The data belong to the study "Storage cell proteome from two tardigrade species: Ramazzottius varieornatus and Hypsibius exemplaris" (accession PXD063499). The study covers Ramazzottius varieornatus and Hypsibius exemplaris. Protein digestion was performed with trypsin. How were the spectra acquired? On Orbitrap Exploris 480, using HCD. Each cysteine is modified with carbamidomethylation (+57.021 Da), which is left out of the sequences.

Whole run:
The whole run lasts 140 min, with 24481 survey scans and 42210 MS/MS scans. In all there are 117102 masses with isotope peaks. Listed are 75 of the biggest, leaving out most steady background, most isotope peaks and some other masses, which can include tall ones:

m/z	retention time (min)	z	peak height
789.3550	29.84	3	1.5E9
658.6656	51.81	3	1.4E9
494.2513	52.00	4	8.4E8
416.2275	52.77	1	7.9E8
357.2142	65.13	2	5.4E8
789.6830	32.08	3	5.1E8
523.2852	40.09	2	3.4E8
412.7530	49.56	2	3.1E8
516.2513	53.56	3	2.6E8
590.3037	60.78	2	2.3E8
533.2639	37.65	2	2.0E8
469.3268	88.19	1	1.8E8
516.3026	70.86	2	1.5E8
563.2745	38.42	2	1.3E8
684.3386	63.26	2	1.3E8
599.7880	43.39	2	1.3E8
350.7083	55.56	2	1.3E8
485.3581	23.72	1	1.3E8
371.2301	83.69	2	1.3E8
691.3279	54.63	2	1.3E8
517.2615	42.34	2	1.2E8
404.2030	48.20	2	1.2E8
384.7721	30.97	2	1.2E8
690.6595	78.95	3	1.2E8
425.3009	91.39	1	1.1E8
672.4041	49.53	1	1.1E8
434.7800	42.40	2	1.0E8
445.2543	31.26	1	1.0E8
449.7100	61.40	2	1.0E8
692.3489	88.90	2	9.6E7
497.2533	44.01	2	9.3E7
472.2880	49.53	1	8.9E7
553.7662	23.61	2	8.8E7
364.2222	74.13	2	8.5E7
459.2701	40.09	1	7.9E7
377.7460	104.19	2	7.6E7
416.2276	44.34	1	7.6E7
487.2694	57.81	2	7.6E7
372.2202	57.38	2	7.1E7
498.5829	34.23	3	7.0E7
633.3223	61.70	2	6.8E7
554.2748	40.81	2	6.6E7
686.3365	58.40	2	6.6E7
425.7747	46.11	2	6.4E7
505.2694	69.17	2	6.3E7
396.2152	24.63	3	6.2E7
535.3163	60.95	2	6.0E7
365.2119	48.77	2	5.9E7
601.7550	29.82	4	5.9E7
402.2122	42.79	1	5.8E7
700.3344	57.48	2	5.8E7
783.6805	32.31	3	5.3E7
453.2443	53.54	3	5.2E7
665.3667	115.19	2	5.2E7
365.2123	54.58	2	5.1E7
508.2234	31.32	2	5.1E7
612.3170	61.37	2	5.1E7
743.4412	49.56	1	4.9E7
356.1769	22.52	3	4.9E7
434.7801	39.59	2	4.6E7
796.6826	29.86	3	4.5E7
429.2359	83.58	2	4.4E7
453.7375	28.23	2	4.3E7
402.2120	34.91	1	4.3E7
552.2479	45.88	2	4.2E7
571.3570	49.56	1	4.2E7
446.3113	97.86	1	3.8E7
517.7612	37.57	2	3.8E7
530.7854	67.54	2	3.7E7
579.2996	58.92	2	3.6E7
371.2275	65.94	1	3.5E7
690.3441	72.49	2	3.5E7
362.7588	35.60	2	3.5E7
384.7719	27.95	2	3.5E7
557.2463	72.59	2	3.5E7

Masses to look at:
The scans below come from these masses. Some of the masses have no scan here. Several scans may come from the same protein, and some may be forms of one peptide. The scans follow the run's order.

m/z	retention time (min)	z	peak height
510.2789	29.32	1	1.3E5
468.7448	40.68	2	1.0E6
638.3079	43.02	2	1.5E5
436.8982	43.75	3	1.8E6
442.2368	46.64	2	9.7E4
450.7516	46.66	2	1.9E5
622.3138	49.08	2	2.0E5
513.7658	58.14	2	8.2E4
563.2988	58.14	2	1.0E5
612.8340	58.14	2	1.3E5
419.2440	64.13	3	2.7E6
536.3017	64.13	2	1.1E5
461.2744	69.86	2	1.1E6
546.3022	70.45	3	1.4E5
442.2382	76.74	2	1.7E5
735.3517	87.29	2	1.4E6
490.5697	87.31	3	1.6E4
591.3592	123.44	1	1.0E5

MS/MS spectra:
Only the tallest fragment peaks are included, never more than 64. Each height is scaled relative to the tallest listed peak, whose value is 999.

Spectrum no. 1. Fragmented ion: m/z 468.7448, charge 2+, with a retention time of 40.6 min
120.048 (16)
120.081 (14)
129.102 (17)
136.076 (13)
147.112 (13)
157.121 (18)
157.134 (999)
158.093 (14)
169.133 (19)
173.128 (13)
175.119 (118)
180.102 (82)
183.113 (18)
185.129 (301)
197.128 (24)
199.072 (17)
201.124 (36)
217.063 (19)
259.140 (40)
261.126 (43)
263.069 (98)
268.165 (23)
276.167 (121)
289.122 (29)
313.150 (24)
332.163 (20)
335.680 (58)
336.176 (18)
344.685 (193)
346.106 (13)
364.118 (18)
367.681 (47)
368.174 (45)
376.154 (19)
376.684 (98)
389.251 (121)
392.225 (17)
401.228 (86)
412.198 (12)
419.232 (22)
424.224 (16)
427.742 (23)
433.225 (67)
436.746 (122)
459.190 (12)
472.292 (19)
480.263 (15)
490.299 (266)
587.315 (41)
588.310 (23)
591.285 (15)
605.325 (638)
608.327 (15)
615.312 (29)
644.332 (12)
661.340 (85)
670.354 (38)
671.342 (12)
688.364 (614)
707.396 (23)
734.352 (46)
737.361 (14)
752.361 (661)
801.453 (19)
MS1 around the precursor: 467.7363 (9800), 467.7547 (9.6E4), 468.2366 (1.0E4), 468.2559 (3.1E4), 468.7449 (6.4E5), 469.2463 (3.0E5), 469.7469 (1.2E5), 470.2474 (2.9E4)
Candidates, best first:
1) ALM[+15.9949]DTITR [0.99]
Protein: Apolipoprotein B-100 (BV898_00099, A0A1W0XEP6)
Assignments:
120.048 (16) n/a
120.081 (14) n/a
129.102 (17) n/a
136.076 (13) n/a
147.112 (13) n/a
157.121 (18) n/a
157.134 (999) a2
158.093 (14) y1-NH3
169.133 (19) n/a
173.128 (13) n/a
175.119 (118) y1
180.102 (82) n/a
183.113 (18) n/a
185.129 (301) b2
197.128 (24) n/a
199.072 (17) n/a
201.124 (36) n/a
217.063 (19) n/a
259.140 (40) y2-NH3
261.126 (43) int(LM[+15.9949])
263.069 (98) int(M[+15.9949]D)
268.165 (23) b3-CH4SO
276.167 (121) y2
289.122 (29) n/a
313.150 (24) n/a
332.163 (20) b3
335.680 (58) n/a
336.176 (18) n/a
344.685 (193) y6-CH4SO(2+)
346.106 (13) int(M[+15.9949]DT-H2O)
364.118 (18) int(M[+15.9949]DT)
367.681 (47) y6-H2O(2+)
368.174 (45) y6-NH3(2+)
376.154 (19) int(LM[+15.9949]D)
376.684 (98) y6(2+)
389.251 (121) y3
392.225 (17) n/a
401.228 (86) y7-CH4SO(2+)
412.198 (12) n/a
419.232 (22) n/a
424.224 (16) y7-H2O(2+)
427.742 (23) n/a
433.225 (67) y7(2+)
436.746 (122) prec-CH4SO(2+)
459.190 (12) n/a
472.292 (19) y4-H2O
480.263 (15) n/a
490.299 (266) y4
587.315 (41) y5-H2O
588.310 (23) n/a
591.285 (15) n/a
605.325 (638) y5
608.327 (15) n/a
615.312 (29) n/a
644.332 (12) n/a
661.340 (85) n/a
670.354 (38) n/a
671.342 (12) n/a
688.364 (614) y6-CH4SO
707.396 (23) n/a
734.352 (46) y6-H2O
737.361 (14) n/a
752.361 (661) y6
801.453 (19) n/a

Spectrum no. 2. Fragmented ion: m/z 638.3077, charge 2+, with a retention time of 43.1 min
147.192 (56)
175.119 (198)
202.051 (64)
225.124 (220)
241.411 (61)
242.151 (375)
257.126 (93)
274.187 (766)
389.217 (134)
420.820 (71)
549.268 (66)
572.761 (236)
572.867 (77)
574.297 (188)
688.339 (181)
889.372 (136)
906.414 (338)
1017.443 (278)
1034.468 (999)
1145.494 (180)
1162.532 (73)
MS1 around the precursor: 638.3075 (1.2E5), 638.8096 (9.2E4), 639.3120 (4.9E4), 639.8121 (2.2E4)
Candidates, best first:
1) LQQW[+31.9898]NGQDVR [0.90]
Protein: Apolipoprotein B-100 (BV898_00099, A0A1W0XEP6)
Assignments:
147.192 (56) n/a
175.119 (198) y1
202.051 (64) n/a
225.124 (220) b2-NH3
241.411 (61) n/a
242.151 (375) b2
257.126 (93) int(QQ)
274.187 (766) y2
389.217 (134) y3
420.820 (71) n/a
549.268 (66) n/a
572.761 (236) y9-H2O(2+)
572.867 (77) n/a
574.297 (188) y5
688.339 (181) y6
889.372 (136) y7-NH3
906.414 (338) y7
1017.443 (278) y8-NH3
1034.468 (999) y8
1145.494 (180) y9-NH3
1162.532 (73) y9

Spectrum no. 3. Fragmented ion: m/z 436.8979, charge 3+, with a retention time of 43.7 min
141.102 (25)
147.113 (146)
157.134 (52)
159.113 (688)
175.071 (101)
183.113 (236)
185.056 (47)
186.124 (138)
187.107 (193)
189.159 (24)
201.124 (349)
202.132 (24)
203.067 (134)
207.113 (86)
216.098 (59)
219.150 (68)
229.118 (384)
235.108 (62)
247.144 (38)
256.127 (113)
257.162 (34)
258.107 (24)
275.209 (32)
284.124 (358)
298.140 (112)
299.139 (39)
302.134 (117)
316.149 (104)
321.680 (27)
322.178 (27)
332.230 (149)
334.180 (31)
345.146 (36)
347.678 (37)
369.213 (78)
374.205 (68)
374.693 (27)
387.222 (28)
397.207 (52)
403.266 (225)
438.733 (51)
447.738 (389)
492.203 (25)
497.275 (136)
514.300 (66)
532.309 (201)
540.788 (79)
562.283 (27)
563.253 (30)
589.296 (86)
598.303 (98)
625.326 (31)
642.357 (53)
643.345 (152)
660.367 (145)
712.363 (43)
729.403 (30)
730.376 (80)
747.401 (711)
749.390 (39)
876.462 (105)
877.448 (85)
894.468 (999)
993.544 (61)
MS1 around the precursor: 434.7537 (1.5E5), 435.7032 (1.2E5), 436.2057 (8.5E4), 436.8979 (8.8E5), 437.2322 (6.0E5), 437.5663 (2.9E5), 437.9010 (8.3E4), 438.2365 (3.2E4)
Candidates, best first:
1) LDSVFSQEAGKK [0.99]
Protein: Apolipoprotein B-100 (BV898_00099, A0A1W0XEP6)
Assignments:
141.102 (25) n/a
147.113 (146) y1
157.134 (52) n/a
159.113 (688) int(SV-CO)
175.071 (101) int(DS-CO)
183.113 (236) n/a
185.056 (47) int(DS-H2O)
186.124 (138) int(GK)
187.107 (193) int(SV)
189.159 (24) n/a
201.124 (349) a2
202.132 (24) n/a
203.067 (134) int(DS)
207.113 (86) int(FS-CO)
216.098 (59) int(SQ)
219.150 (68) int(VF-CO)
229.118 (384) b2
235.108 (62) int(FS)
247.144 (38) int(VF)
256.127 (113) n/a
257.162 (34) int(AGK)
258.107 (24) int(QE)
275.209 (32) y2
284.124 (358) int(DSV-H2O)
298.140 (112) b3-H2O
299.139 (39) n/a
302.134 (117) int(DSV)
316.149 (104) b3
321.680 (27) y6-H2O(2+)
322.178 (27) y6-NH3(2+)
332.230 (149) y3
334.180 (31) n/a
345.146 (36) n/a
347.678 (37) n/a
369.213 (78) n/a
374.205 (68) y7(2+)
374.693 (27) n/a
387.222 (28) n/a
397.207 (52) b4-H2O
403.266 (225) y4
438.733 (51) y8-H2O(2+)
447.738 (389) y8(2+)
492.203 (25) n/a
497.275 (136) y9(2+)
514.300 (66) y5-H2O
532.309 (201) y5
540.788 (79) y10(2+)
562.283 (27) b5
563.253 (30) n/a
589.296 (86) y11-H2O(2+)
598.303 (98) y11(2+)
625.326 (31) n/a
642.357 (53) y6-H2O
643.345 (152) y6-NH3
660.367 (145) y6
712.363 (43) n/a
729.403 (30) n/a
730.376 (80) y7-NH3
747.401 (711) y7
749.390 (39) n/a
876.462 (105) y8-H2O
877.448 (85) y8-NH3
894.468 (999) y8
993.544 (61) y9

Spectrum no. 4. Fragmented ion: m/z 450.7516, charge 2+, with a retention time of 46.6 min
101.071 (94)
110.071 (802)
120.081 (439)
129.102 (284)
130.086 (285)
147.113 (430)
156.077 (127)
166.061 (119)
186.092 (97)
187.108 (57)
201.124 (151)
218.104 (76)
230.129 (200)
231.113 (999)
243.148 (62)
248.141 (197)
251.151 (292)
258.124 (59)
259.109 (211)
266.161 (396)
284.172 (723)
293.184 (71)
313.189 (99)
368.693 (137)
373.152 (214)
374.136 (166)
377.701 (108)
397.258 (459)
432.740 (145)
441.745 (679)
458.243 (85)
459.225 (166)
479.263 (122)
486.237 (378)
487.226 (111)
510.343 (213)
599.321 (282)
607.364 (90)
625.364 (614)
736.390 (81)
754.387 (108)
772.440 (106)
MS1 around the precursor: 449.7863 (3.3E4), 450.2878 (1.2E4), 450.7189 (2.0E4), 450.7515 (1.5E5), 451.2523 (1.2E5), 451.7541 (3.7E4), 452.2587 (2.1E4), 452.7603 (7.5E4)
Candidates, best first:
1) QFDIIHK [0.99]
Protein: Apolipoprotein B-100 (BV898_00099, A0A1W0XEP6)
Assignments:
101.071 (94) a1
110.071 (802) immonium H
120.081 (439) immonium F
129.102 (284) y1-H2O
130.086 (285) y1-NH3
147.113 (430) y1
156.077 (127) n/a
166.061 (119) n/a
186.092 (97) n/a
187.108 (57) n/a
201.124 (151) n/a
218.104 (76) n/a
230.129 (200) n/a
231.113 (999) n/a
243.148 (62) n/a
248.141 (197) a2
251.151 (292) int(IH)
258.124 (59) b2-H2O
259.109 (211) b2-NH3
266.161 (396) y2-H2O
284.172 (723) y2
293.184 (71) n/a
313.189 (99) y5(2+)
368.693 (137) b6-H2O(2+)
373.152 (214) b3-H2O
374.136 (166) b3-NH3
377.701 (108) b6(2+)
397.258 (459) y3
432.740 (145) n/a
441.745 (679) prec-H2O(2+)
458.243 (85) n/a
459.225 (166) n/a
479.263 (122) int(DIIH)
486.237 (378) b4-H2O
487.226 (111) b4-NH3
510.343 (213) y4
599.321 (282) b5-H2O
607.364 (90) y5-H2O
625.364 (614) y5
736.390 (81) b6-H2O
754.387 (108) b6
772.440 (106) y6

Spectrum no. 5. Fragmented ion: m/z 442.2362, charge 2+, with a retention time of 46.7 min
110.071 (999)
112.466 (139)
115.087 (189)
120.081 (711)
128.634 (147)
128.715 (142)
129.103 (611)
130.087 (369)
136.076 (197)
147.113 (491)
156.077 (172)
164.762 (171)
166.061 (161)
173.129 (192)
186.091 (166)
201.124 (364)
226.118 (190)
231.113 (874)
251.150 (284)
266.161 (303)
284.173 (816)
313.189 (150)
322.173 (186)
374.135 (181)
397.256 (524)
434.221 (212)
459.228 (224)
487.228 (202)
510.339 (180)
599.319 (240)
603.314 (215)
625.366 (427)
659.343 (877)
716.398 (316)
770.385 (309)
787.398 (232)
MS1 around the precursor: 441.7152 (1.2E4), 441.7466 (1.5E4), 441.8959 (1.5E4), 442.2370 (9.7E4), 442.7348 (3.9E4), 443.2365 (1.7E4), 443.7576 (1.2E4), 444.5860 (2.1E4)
Against scan 4, the neutral mass is about 17.03 Da lighter. The peaks in common include scan 4's y1, y2, y3, y4, y5 and y5(2+).
Candidates, best first:
1) [-17.0265]-QFDIIHK [0.99]
Protein: Apolipoprotein B-100 (BV898_00099, A0A1W0XEP6)
Assignments:
110.071 (999) immonium H
112.466 (139) n/a
115.087 (189) n/a
120.081 (711) immonium F
128.634 (147) n/a
128.715 (142) n/a
129.103 (611) y1-H2O
130.087 (369) y1-NH3
136.076 (197) n/a
147.113 (491) y1
156.077 (172) n/a
164.762 (171) n/a
166.061 (161) n/a
173.129 (192) n/a
186.091 (166) n/a
201.124 (364) n/a
226.118 (190) n/a
231.113 (874) a2
251.150 (284) int(IH)
266.161 (303) y2-H2O
284.173 (816) y2
313.189 (150) y5(2+)
322.173 (186) n/a
374.135 (181) b3
397.256 (524) y3
434.221 (212) n/a
459.228 (224) n/a
487.228 (202) n/a
510.339 (180) y4
599.319 (240) n/a
603.314 (215) n/a
625.366 (427) y5
659.343 (877) n/a
716.398 (316) n/a
770.385 (309) n/a
787.398 (232) n/a

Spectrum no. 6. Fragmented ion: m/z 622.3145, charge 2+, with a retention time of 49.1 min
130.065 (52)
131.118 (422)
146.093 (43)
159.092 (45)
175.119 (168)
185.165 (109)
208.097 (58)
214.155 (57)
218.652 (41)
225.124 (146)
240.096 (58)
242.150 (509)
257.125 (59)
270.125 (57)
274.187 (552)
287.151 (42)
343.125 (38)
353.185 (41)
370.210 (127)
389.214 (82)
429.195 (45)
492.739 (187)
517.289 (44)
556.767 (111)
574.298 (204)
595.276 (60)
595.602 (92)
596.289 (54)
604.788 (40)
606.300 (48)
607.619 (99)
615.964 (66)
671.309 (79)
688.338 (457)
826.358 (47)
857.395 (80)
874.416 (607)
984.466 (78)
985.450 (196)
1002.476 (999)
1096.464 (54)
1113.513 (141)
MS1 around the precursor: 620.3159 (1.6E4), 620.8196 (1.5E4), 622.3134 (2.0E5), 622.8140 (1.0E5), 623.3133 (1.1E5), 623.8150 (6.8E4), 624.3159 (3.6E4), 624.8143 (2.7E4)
Compared with scan 2, the neutral mass is about 31.99 Da lighter. The peaks in common include scan 2's b2, y1, y2, y3, y5 and y6. Moved by the same mass: that scan's y7 to 874.42, y8 to 1002.48.
Candidates, best first:
1) LQQWNGQDVR [0.99]
Protein: Apolipoprotein B-100 (BV898_00099, A0A1W0XEP6)
Assignments:
130.065 (52) n/a
131.118 (422) n/a
146.093 (43) n/a
159.092 (45) immonium W
175.119 (168) y1
185.165 (109) n/a
208.097 (58) n/a
214.155 (57) a2
218.652 (41) n/a
225.124 (146) b2-NH3
240.096 (58) n/a
242.150 (509) b2
257.125 (59) int(QQ)
270.125 (57) n/a
274.187 (552) y2
287.151 (42) n/a
343.125 (38) n/a
353.185 (41) b3-NH3
370.210 (127) b3
389.214 (82) y3
429.195 (45) y7-NH3(2+)
492.739 (187) y8-H2O(2+)
517.289 (44) n/a
556.767 (111) y9-H2O(2+)
574.298 (204) y5
595.276 (60) n/a
595.602 (92) n/a
596.289 (54) n/a
604.788 (40) n/a
606.300 (48) n/a
607.619 (99) n/a
615.964 (66) n/a
671.309 (79) y6-NH3
688.338 (457) y6
826.358 (47) n/a
857.395 (80) y7-NH3
874.416 (607) y7
984.466 (78) y8-H2O
985.450 (196) y8-NH3
1002.476 (999) y8
1096.464 (54) n/a
1113.513 (141) y9-NH3

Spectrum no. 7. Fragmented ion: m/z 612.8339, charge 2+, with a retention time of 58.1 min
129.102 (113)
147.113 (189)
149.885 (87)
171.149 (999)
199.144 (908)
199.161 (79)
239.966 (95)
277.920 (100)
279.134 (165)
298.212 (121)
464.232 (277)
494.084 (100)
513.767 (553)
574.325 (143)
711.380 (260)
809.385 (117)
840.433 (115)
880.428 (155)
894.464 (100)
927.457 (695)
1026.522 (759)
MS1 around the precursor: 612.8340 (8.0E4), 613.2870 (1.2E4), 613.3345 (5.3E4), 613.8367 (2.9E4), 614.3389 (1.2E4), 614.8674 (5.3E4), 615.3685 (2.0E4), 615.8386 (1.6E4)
Candidates, best first:
1) VVVSEHQDLAK [0.99]
Protein: Apolipoprotein B-100 (BV898_00099, A0A1W0XEP6)
Assignments:
129.102 (113) y1-H2O
147.113 (189) y1
149.885 (87) n/a
171.149 (999) a2
199.144 (908) b2
199.161 (79) n/a
239.966 (95) n/a
277.920 (100) n/a
279.134 (165) n/a
298.212 (121) b3
464.232 (277) y8(2+)
494.084 (100) n/a
513.767 (553) y9(2+)
574.325 (143) y5
711.380 (260) y6
809.385 (117) n/a
840.433 (115) y7
880.428 (155) n/a
894.464 (100) n/a
927.457 (695) y8
1026.522 (759) y9

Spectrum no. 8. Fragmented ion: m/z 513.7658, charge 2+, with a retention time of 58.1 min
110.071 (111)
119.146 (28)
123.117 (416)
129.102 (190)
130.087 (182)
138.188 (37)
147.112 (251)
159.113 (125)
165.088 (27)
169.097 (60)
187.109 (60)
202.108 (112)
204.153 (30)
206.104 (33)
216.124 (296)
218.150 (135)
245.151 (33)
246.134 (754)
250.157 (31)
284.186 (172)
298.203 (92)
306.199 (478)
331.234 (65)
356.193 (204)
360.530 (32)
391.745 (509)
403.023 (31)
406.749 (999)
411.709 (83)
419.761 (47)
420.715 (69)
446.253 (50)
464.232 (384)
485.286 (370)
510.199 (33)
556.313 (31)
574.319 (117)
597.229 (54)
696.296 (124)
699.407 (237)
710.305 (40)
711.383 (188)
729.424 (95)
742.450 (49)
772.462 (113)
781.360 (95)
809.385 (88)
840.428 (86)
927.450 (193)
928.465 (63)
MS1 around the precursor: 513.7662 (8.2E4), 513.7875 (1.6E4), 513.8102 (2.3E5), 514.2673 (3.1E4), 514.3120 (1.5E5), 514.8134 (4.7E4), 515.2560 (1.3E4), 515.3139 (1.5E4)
Compared with scan 7, this peptide measures about 198.14 Da lighter. The two peak together, so the shorter may have broken off the longer in the ion source. Recurring here: that scan's y1, y5, y6, y7, y8 and y8(2+).
Candidates, best first:
1) VSEHQDLAK [0.99]
Protein: Apolipoprotein B-100 (BV898_00099, A0A1W0XEP6)
Assignments:
110.071 (111) immonium H
119.146 (28) n/a
123.117 (416) n/a
129.102 (190) y1-H2O
130.087 (182) y1-NH3
138.188 (37) n/a
147.112 (251) y1
159.113 (125) a2
165.088 (27) n/a
169.097 (60) b2-H2O
187.109 (60) b2
202.108 (112) n/a
204.153 (30) n/a
206.104 (33) n/a
216.124 (296) n/a
218.150 (135) y2
245.151 (33) n/a
246.134 (754) n/a
250.157 (31) n/a
284.186 (172) n/a
298.203 (92) n/a
306.199 (478) n/a
331.234 (65) y3
356.193 (204) y6(2+)
360.530 (32) n/a
391.745 (509) n/a
403.023 (31) n/a
406.749 (999) n/a
411.709 (83) y7-H2O(2+)
419.761 (47) n/a
420.715 (69) y7(2+)
446.253 (50) y4
464.232 (384) y8(2+)
485.286 (370) n/a
510.199 (33) int(EHQD)
556.313 (31) y5-H2O
574.319 (117) y5
597.229 (54) n/a
696.296 (124) b6
699.407 (237) n/a
710.305 (40) n/a
711.383 (188) y6
729.424 (95) n/a
742.450 (49) n/a
772.462 (113) n/a
781.360 (95) n/a
809.385 (88) b7
840.428 (86) y7
927.450 (193) y8
928.465 (63) n/a

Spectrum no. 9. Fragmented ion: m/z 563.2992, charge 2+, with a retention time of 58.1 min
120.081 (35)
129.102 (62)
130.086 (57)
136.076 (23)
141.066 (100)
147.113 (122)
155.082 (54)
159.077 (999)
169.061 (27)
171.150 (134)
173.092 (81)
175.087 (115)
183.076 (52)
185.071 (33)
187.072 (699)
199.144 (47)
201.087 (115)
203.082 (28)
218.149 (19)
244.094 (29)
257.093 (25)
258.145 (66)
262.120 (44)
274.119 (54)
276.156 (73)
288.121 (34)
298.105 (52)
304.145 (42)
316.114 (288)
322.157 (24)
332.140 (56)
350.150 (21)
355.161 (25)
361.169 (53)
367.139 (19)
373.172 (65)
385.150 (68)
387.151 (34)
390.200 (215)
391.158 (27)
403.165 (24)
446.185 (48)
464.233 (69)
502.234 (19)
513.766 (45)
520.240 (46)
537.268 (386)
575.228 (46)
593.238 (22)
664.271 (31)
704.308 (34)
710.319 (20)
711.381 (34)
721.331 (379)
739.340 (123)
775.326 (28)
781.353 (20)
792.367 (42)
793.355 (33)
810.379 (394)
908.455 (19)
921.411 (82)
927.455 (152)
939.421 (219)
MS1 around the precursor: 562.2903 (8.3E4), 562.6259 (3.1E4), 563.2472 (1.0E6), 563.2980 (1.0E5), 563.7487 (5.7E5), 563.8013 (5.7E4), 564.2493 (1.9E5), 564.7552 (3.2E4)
Relative to scan 8, this peptide measures about 99.07 Da heavier. The two peak together, so the shorter may have broken off the longer in the ion source. The peaks in common include scan 8's y1, y2, y6, y8 and y8(2+). Moved by the same mass: that scan's b7 to 908.46 (b8 here).
Candidates, best first:
1) VVSEHQDLAK [0.55]
Protein: Apolipoprotein B-100 (BV898_00099, A0A1W0XEP6), if the peptide is right
Assignments:
120.081 (35) n/a
129.102 (62) y1-H2O
130.086 (57) y1-NH3
136.076 (23) n/a
141.066 (100) n/a
147.113 (122) y1
155.082 (54) n/a
159.077 (999) n/a
169.061 (27) n/a
171.150 (134) a2
173.092 (81) n/a
175.087 (115) n/a
183.076 (52) n/a
185.071 (33) n/a
187.072 (699) n/a
199.144 (47) b2
201.087 (115) n/a
203.082 (28) n/a
218.149 (19) y2
244.094 (29) n/a
257.093 (25) n/a
258.145 (66) n/a
262.120 (44) n/a
274.119 (54) n/a
276.156 (73) n/a
288.121 (34) n/a
298.105 (52) n/a
304.145 (42) n/a
316.114 (288) n/a
322.157 (24) n/a
332.140 (56) n/a
350.150 (21) n/a
355.161 (25) n/a
361.169 (53) n/a
367.139 (19) n/a
373.172 (65) n/a
385.150 (68) n/a
387.151 (34) n/a
390.200 (215) n/a
391.158 (27) n/a
403.165 (24) n/a
446.185 (48) n/a
464.233 (69) y8(2+)
502.234 (19) n/a
513.766 (45) y9(2+)
520.240 (46) n/a
537.268 (386) n/a
575.228 (46) n/a
593.238 (22) n/a
664.271 (31) n/a
704.308 (34) n/a
710.319 (20) n/a
711.381 (34) y6
721.331 (379) n/a
739.340 (123) n/a
775.326 (28) n/a
781.353 (20) n/a
792.367 (42) n/a
793.355 (33) n/a
810.379 (394) n/a
908.455 (19) b8
921.411 (82) n/a
927.455 (152) y8
939.421 (219) n/a

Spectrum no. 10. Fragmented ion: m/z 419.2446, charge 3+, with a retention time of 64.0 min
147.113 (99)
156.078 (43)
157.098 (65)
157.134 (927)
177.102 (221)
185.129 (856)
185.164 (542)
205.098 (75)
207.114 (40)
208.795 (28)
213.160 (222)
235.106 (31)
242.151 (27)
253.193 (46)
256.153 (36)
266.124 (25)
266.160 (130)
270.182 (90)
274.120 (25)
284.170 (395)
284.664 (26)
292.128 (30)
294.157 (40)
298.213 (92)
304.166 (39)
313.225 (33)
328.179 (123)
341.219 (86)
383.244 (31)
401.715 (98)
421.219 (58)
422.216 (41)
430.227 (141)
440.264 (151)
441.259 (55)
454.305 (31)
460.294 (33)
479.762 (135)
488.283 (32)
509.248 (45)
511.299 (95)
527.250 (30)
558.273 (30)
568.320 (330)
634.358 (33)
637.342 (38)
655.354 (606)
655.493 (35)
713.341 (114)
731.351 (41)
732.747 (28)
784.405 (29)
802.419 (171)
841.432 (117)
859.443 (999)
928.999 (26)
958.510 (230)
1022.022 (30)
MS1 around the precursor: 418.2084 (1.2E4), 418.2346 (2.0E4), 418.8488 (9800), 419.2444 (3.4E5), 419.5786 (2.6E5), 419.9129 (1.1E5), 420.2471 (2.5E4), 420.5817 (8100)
Candidates, best first:
1) IALVGFSGAGVHK [0.99]
Protein: Apolipoprotein B-100 (BV898_00099, A0A1W0XEP6)
Assignments:
147.113 (99) y1
156.078 (43) n/a
157.098 (65) int(VG)
157.134 (927) a2
177.102 (221) int(GF-CO)
185.129 (856) b2
185.164 (542) int(LV-CO)
205.098 (75) int(GF)
207.114 (40) n/a
208.795 (28) n/a
213.160 (222) int(LV)
235.106 (31) n/a
242.151 (27) n/a
253.193 (46) n/a
256.153 (36) y5(2+)
266.124 (25) n/a
266.160 (130) y2-H2O
270.182 (90) int(LVG)
274.120 (25) int(GFS-H2O)
284.170 (395) y2
284.664 (26) y6(2+)
292.128 (30) int(GFS)
294.157 (40) int(GVH)
298.213 (92) b3
304.166 (39) int(VGF)
313.225 (33) n/a
328.179 (123) y7(2+)
341.219 (86) int(ALVG)
383.244 (31) y3
401.715 (98) y8(2+)
421.219 (58) y9-H2O(2+)
422.216 (41) n/a
430.227 (141) y9(2+)
440.264 (151) y4
441.259 (55) n/a
454.305 (31) b5
460.294 (33) n/a
479.762 (135) y10(2+)
488.283 (32) n/a
509.248 (45) n/a
511.299 (95) y5
527.250 (30) n/a
558.273 (30) n/a
568.320 (330) y6
634.358 (33) n/a
637.342 (38) y7-H2O
655.354 (606) y7
655.493 (35) n/a
713.341 (114) n/a
731.351 (41) n/a
732.747 (28) n/a
784.405 (29) y8-H2O
802.419 (171) y8
841.432 (117) y9-H2O
859.443 (999) y9
928.999 (26) n/a
958.510 (230) y10
1022.022 (30) n/a

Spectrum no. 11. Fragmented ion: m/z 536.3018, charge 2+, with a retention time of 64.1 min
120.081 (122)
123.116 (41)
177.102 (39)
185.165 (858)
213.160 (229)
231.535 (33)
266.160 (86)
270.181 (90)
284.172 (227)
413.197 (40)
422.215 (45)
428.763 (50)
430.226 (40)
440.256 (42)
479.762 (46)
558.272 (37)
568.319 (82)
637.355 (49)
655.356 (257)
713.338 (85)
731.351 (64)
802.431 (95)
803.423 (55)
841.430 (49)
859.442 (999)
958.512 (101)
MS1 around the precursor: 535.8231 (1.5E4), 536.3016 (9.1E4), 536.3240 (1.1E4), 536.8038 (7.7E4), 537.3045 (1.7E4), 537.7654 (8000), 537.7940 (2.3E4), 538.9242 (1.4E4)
Relative to scan 10, the neutral mass is about 184.12 Da lighter. The two peak together, so the shorter may have broken off the longer in the ion source. Recurring here: scan 10's y4, y6, y7, y8, y9, y9(2+), y10 and y10(2+). Shifted by that mass: that scan's b5 to 270.18 (b3 here).
Candidates, best first:
1) LVGFSGAGVHK [0.99]
Protein: Apolipoprotein B-100 (BV898_00099, A0A1W0XEP6)
Assignments:
120.081 (122) immonium F
123.116 (41) n/a
177.102 (39) n/a
185.165 (858) a2
213.160 (229) b2
231.535 (33) n/a
266.160 (86) y2-H2O
270.181 (90) b3
284.172 (227) y2
413.197 (40) n/a
422.215 (45) n/a
428.763 (50) n/a
430.226 (40) y9(2+)
440.256 (42) y4
479.762 (46) y10(2+)
558.272 (37) n/a
568.319 (82) y6
637.355 (49) n/a
655.356 (257) y7
713.338 (85) n/a
731.351 (64) n/a
802.431 (95) y8
803.423 (55) n/a
841.430 (49) y9-H2O
859.442 (999) y9
958.512 (101) y10

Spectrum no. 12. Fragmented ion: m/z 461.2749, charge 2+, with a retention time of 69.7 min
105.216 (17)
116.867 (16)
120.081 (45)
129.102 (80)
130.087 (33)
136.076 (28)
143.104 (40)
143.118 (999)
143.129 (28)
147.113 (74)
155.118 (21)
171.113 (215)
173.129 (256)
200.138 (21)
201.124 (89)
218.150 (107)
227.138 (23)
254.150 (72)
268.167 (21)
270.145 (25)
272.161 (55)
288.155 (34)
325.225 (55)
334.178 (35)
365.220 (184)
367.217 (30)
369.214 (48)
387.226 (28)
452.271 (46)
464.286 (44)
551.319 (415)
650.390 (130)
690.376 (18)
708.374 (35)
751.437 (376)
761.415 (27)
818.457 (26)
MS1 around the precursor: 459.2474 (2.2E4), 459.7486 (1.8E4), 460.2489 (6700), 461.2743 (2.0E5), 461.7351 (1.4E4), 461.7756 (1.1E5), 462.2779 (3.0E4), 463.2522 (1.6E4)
Candidates, best first:
1) GITVSVFAK [0.99]
Protein: Apolipoprotein B-100 (BV898_00099, A0A1W0XEP6)
Assignments:
105.216 (17) n/a
116.867 (16) n/a
120.081 (45) immonium F
129.102 (80) y1-H2O
130.087 (33) y1-NH3
136.076 (28) n/a
143.104 (40) n/a
143.118 (999) a2
143.129 (28) n/a
147.113 (74) y1
155.118 (21) n/a
171.113 (215) b2
173.129 (256) n/a
200.138 (21) y2-H2O
201.124 (89) y2-NH3
218.150 (107) y2
227.138 (23) n/a
254.150 (72) b3-H2O
268.167 (21) n/a
270.145 (25) int(TVS-H2O)
272.161 (55) b3
288.155 (34) int(TVS)
325.225 (55) n/a
334.178 (35) int(SVF)
365.220 (184) y3
367.217 (30) y7-H2O(2+)
369.214 (48) n/a
387.226 (28) int(TVSV)
452.271 (46) prec-H2O(2+)
464.286 (44) y4
551.319 (415) y5
650.390 (130) y6
690.376 (18) n/a
708.374 (35) n/a
751.437 (376) y7
761.415 (27) n/a
818.457 (26) n/a

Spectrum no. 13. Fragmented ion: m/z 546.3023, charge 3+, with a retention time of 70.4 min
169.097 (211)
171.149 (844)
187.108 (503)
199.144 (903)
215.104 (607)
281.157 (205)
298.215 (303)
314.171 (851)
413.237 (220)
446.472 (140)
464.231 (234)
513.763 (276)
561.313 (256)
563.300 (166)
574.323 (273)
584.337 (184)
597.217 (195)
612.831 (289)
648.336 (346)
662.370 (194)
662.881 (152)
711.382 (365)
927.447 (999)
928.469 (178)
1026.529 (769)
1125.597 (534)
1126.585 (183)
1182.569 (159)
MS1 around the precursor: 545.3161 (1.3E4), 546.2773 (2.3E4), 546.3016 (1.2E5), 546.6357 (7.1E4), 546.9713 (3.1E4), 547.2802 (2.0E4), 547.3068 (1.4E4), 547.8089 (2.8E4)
Against scan 7, this peptide measures about 412.23 Da heavier. Recurring here: that scan's y5, y6, y8, y8(2+), y9 and y9(2+).
Candidates, best first:
1) VDVVVVVSEHQDLAK [0.99]
Protein: Apolipoprotein B-100 (BV898_00099, A0A1W0XEP6)
Assignments:
169.097 (211) n/a
171.149 (844) int(VV-CO)
187.108 (503) a2
199.144 (903) int(VV)
215.104 (607) b2
281.157 (205) n/a
298.215 (303) int(VVV)
314.171 (851) b3
413.237 (220) b4
446.472 (140) n/a
464.231 (234) y8(2+)
513.763 (276) y9(2+)
561.313 (256) n/a
563.300 (166) y10(2+)
574.323 (273) y5
584.337 (184) n/a
597.217 (195) n/a
612.831 (289) y11(2+)
648.336 (346) n/a
662.370 (194) y12(2+)
662.881 (152) n/a
711.382 (365) y6
927.447 (999) y8
928.469 (178) n/a
1026.529 (769) y9
1125.597 (534) y10
1126.585 (183) n/a
1182.569 (159) n/a

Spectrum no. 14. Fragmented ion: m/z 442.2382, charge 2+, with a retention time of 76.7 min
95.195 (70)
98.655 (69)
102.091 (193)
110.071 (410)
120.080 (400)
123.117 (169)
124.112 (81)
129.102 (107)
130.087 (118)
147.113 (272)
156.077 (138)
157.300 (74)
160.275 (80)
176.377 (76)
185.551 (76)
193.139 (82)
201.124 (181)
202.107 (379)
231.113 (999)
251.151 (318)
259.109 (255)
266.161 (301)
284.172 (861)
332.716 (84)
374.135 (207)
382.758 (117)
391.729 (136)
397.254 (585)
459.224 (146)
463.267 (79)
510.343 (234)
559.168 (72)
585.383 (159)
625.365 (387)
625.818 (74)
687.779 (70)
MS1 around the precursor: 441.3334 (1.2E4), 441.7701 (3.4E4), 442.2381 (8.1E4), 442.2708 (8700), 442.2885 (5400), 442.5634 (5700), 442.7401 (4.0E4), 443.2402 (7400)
The same precursor as scan 5, but 30 min later. The peaks in common include that scan's b3, y1, y2, y3, y4 and y5.
Candidates, best first:
1) [-17.0265]-QFDIIHK [0.99]
Protein: Apolipoprotein B-100 (BV898_00099, A0A1W0XEP6)
Assignments:
95.195 (70) n/a
98.655 (69) n/a
102.091 (193) n/a
110.071 (410) immonium H
120.080 (400) immonium F
123.117 (169) n/a
124.112 (81) n/a
129.102 (107) y1-H2O
130.087 (118) y1-NH3
147.113 (272) y1
156.077 (138) n/a
157.300 (74) n/a
160.275 (80) n/a
176.377 (76) n/a
185.551 (76) n/a
193.139 (82) n/a
201.124 (181) n/a
202.107 (379) n/a
231.113 (999) a2
251.151 (318) int(IH)
259.109 (255) b2
266.161 (301) y2-H2O
284.172 (861) y2
332.716 (84) n/a
374.135 (207) b3
382.758 (117) n/a
391.729 (136) n/a
397.254 (585) y3
459.224 (146) n/a
463.267 (79) n/a
510.343 (234) y4
559.168 (72) n/a
585.383 (159) n/a
625.365 (387) y5
625.818 (74) n/a
687.779 (70) n/a

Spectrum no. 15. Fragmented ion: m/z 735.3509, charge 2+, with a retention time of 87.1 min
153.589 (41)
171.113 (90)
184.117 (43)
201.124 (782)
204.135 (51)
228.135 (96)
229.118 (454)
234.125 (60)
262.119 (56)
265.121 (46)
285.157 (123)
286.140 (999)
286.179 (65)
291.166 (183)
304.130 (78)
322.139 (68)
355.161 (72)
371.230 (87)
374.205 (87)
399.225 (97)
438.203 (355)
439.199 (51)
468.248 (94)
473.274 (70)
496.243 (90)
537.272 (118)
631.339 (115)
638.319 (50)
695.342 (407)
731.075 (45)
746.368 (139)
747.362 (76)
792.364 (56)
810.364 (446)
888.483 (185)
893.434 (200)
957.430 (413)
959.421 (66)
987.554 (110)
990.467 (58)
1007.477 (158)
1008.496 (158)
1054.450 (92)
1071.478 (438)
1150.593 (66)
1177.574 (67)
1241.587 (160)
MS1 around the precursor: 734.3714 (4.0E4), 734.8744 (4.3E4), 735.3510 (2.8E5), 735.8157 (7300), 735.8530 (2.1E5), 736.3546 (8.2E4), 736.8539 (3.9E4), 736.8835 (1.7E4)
Candidates, best first:
1) DLGLNFDGTVM[+15.9949]SGK [0.99]
Protein: Apolipoprotein B-100 (BV898_00099, A0A1W0XEP6)
Assignments:
153.589 (41) n/a
171.113 (90) int(LG)
184.117 (43) n/a
201.124 (782) a2
204.135 (51) y2
228.135 (96) int(LN)
229.118 (454) b2
234.125 (60) int(NF-CO)
262.119 (56) int(NF)
265.121 (46) n/a
285.157 (123) int(GLN)
286.140 (999) b3
286.179 (65) n/a
291.166 (183) y3
304.130 (78) n/a
322.139 (68) n/a
355.161 (72) n/a
371.230 (87) a4
374.205 (87) y4-CH4SO
399.225 (97) b4
438.203 (355) y4
439.199 (51) n/a
468.248 (94) n/a
473.274 (70) y5-CH4SO
496.243 (90) b5-NH3
537.272 (118) y5
631.339 (115) y7-CH4SO
638.319 (50) y6
695.342 (407) y7
731.075 (45) n/a
746.368 (139) y8-CH4SO
747.362 (76) n/a
792.364 (56) y8-H2O
810.364 (446) y8
888.483 (185) n/a
893.434 (200) y9-CH4SO
957.430 (413) y9
959.421 (66) n/a
987.554 (110) n/a
990.467 (58) n/a
1007.477 (158) y10-CH4SO
1008.496 (158) n/a
1054.450 (92) y10-NH3
1071.478 (438) y10
1150.593 (66) n/a
1177.574 (67) n/a
1241.587 (160) y12

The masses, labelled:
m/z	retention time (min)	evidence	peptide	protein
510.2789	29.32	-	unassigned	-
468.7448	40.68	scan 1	ALM[+15.9949]DTITR	Apolipoprotein B-100 (A0A1W0XEP6)
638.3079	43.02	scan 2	LQQW[+31.9898]NGQDVR	Apolipoprotein B-100 (A0A1W0XEP6)
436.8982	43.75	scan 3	LDSVFSQEAGKK	Apolipoprotein B-100 (A0A1W0XEP6)
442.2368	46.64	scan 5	[-17.0265]-QFDIIHK	Apolipoprotein B-100 (A0A1W0XEP6)
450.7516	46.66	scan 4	QFDIIHK	Apolipoprotein B-100 (A0A1W0XEP6)
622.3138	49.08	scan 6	LQQWNGQDVR	Apolipoprotein B-100 (A0A1W0XEP6)
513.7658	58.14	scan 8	VSEHQDLAK	Apolipoprotein B-100 (A0A1W0XEP6)
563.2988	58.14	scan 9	VVSEHQDLAK (uncertain)	Apolipoprotein B-100 (A0A1W0XEP6), if the peptide is right
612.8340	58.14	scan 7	VVVSEHQDLAK	Apolipoprotein B-100 (A0A1W0XEP6)
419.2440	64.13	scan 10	IALVGFSGAGVHK	Apolipoprotein B-100 (A0A1W0XEP6)
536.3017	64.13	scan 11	LVGFSGAGVHK	Apolipoprotein B-100 (A0A1W0XEP6)
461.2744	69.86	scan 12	GITVSVFAK	Apolipoprotein B-100 (A0A1W0XEP6)
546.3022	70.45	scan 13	VDVVVVVSEHQDLAK	Apolipoprotein B-100 (A0A1W0XEP6)
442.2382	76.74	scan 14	[-17.0265]-QFDIIHK	Apolipoprotein B-100 (A0A1W0XEP6)
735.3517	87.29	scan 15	DLGLNFDGTVM[+15.9949]SGK	Apolipoprotein B-100 (A0A1W0XEP6)
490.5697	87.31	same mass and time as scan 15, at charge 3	DLGLNFDGTVM[+15.9949]SGK	Apolipoprotein B-100 (A0A1W0XEP6)
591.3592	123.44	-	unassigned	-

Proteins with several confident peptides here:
- Scans 1, 2, 3, 4, 5, 6, 7, 8, 10, 11, 12, 13, 14 and 15: 11 peptides of Apolipoprotein B-100 (BV898_00099, A0A1W0XEP6). These scans cover residues 2826-2840, 2851-2858, 2860-2882, 2893-2899, 2965-2973, 2981-2994 and 3023-3034 of its 3079 residues. Scan 9 may belong here too.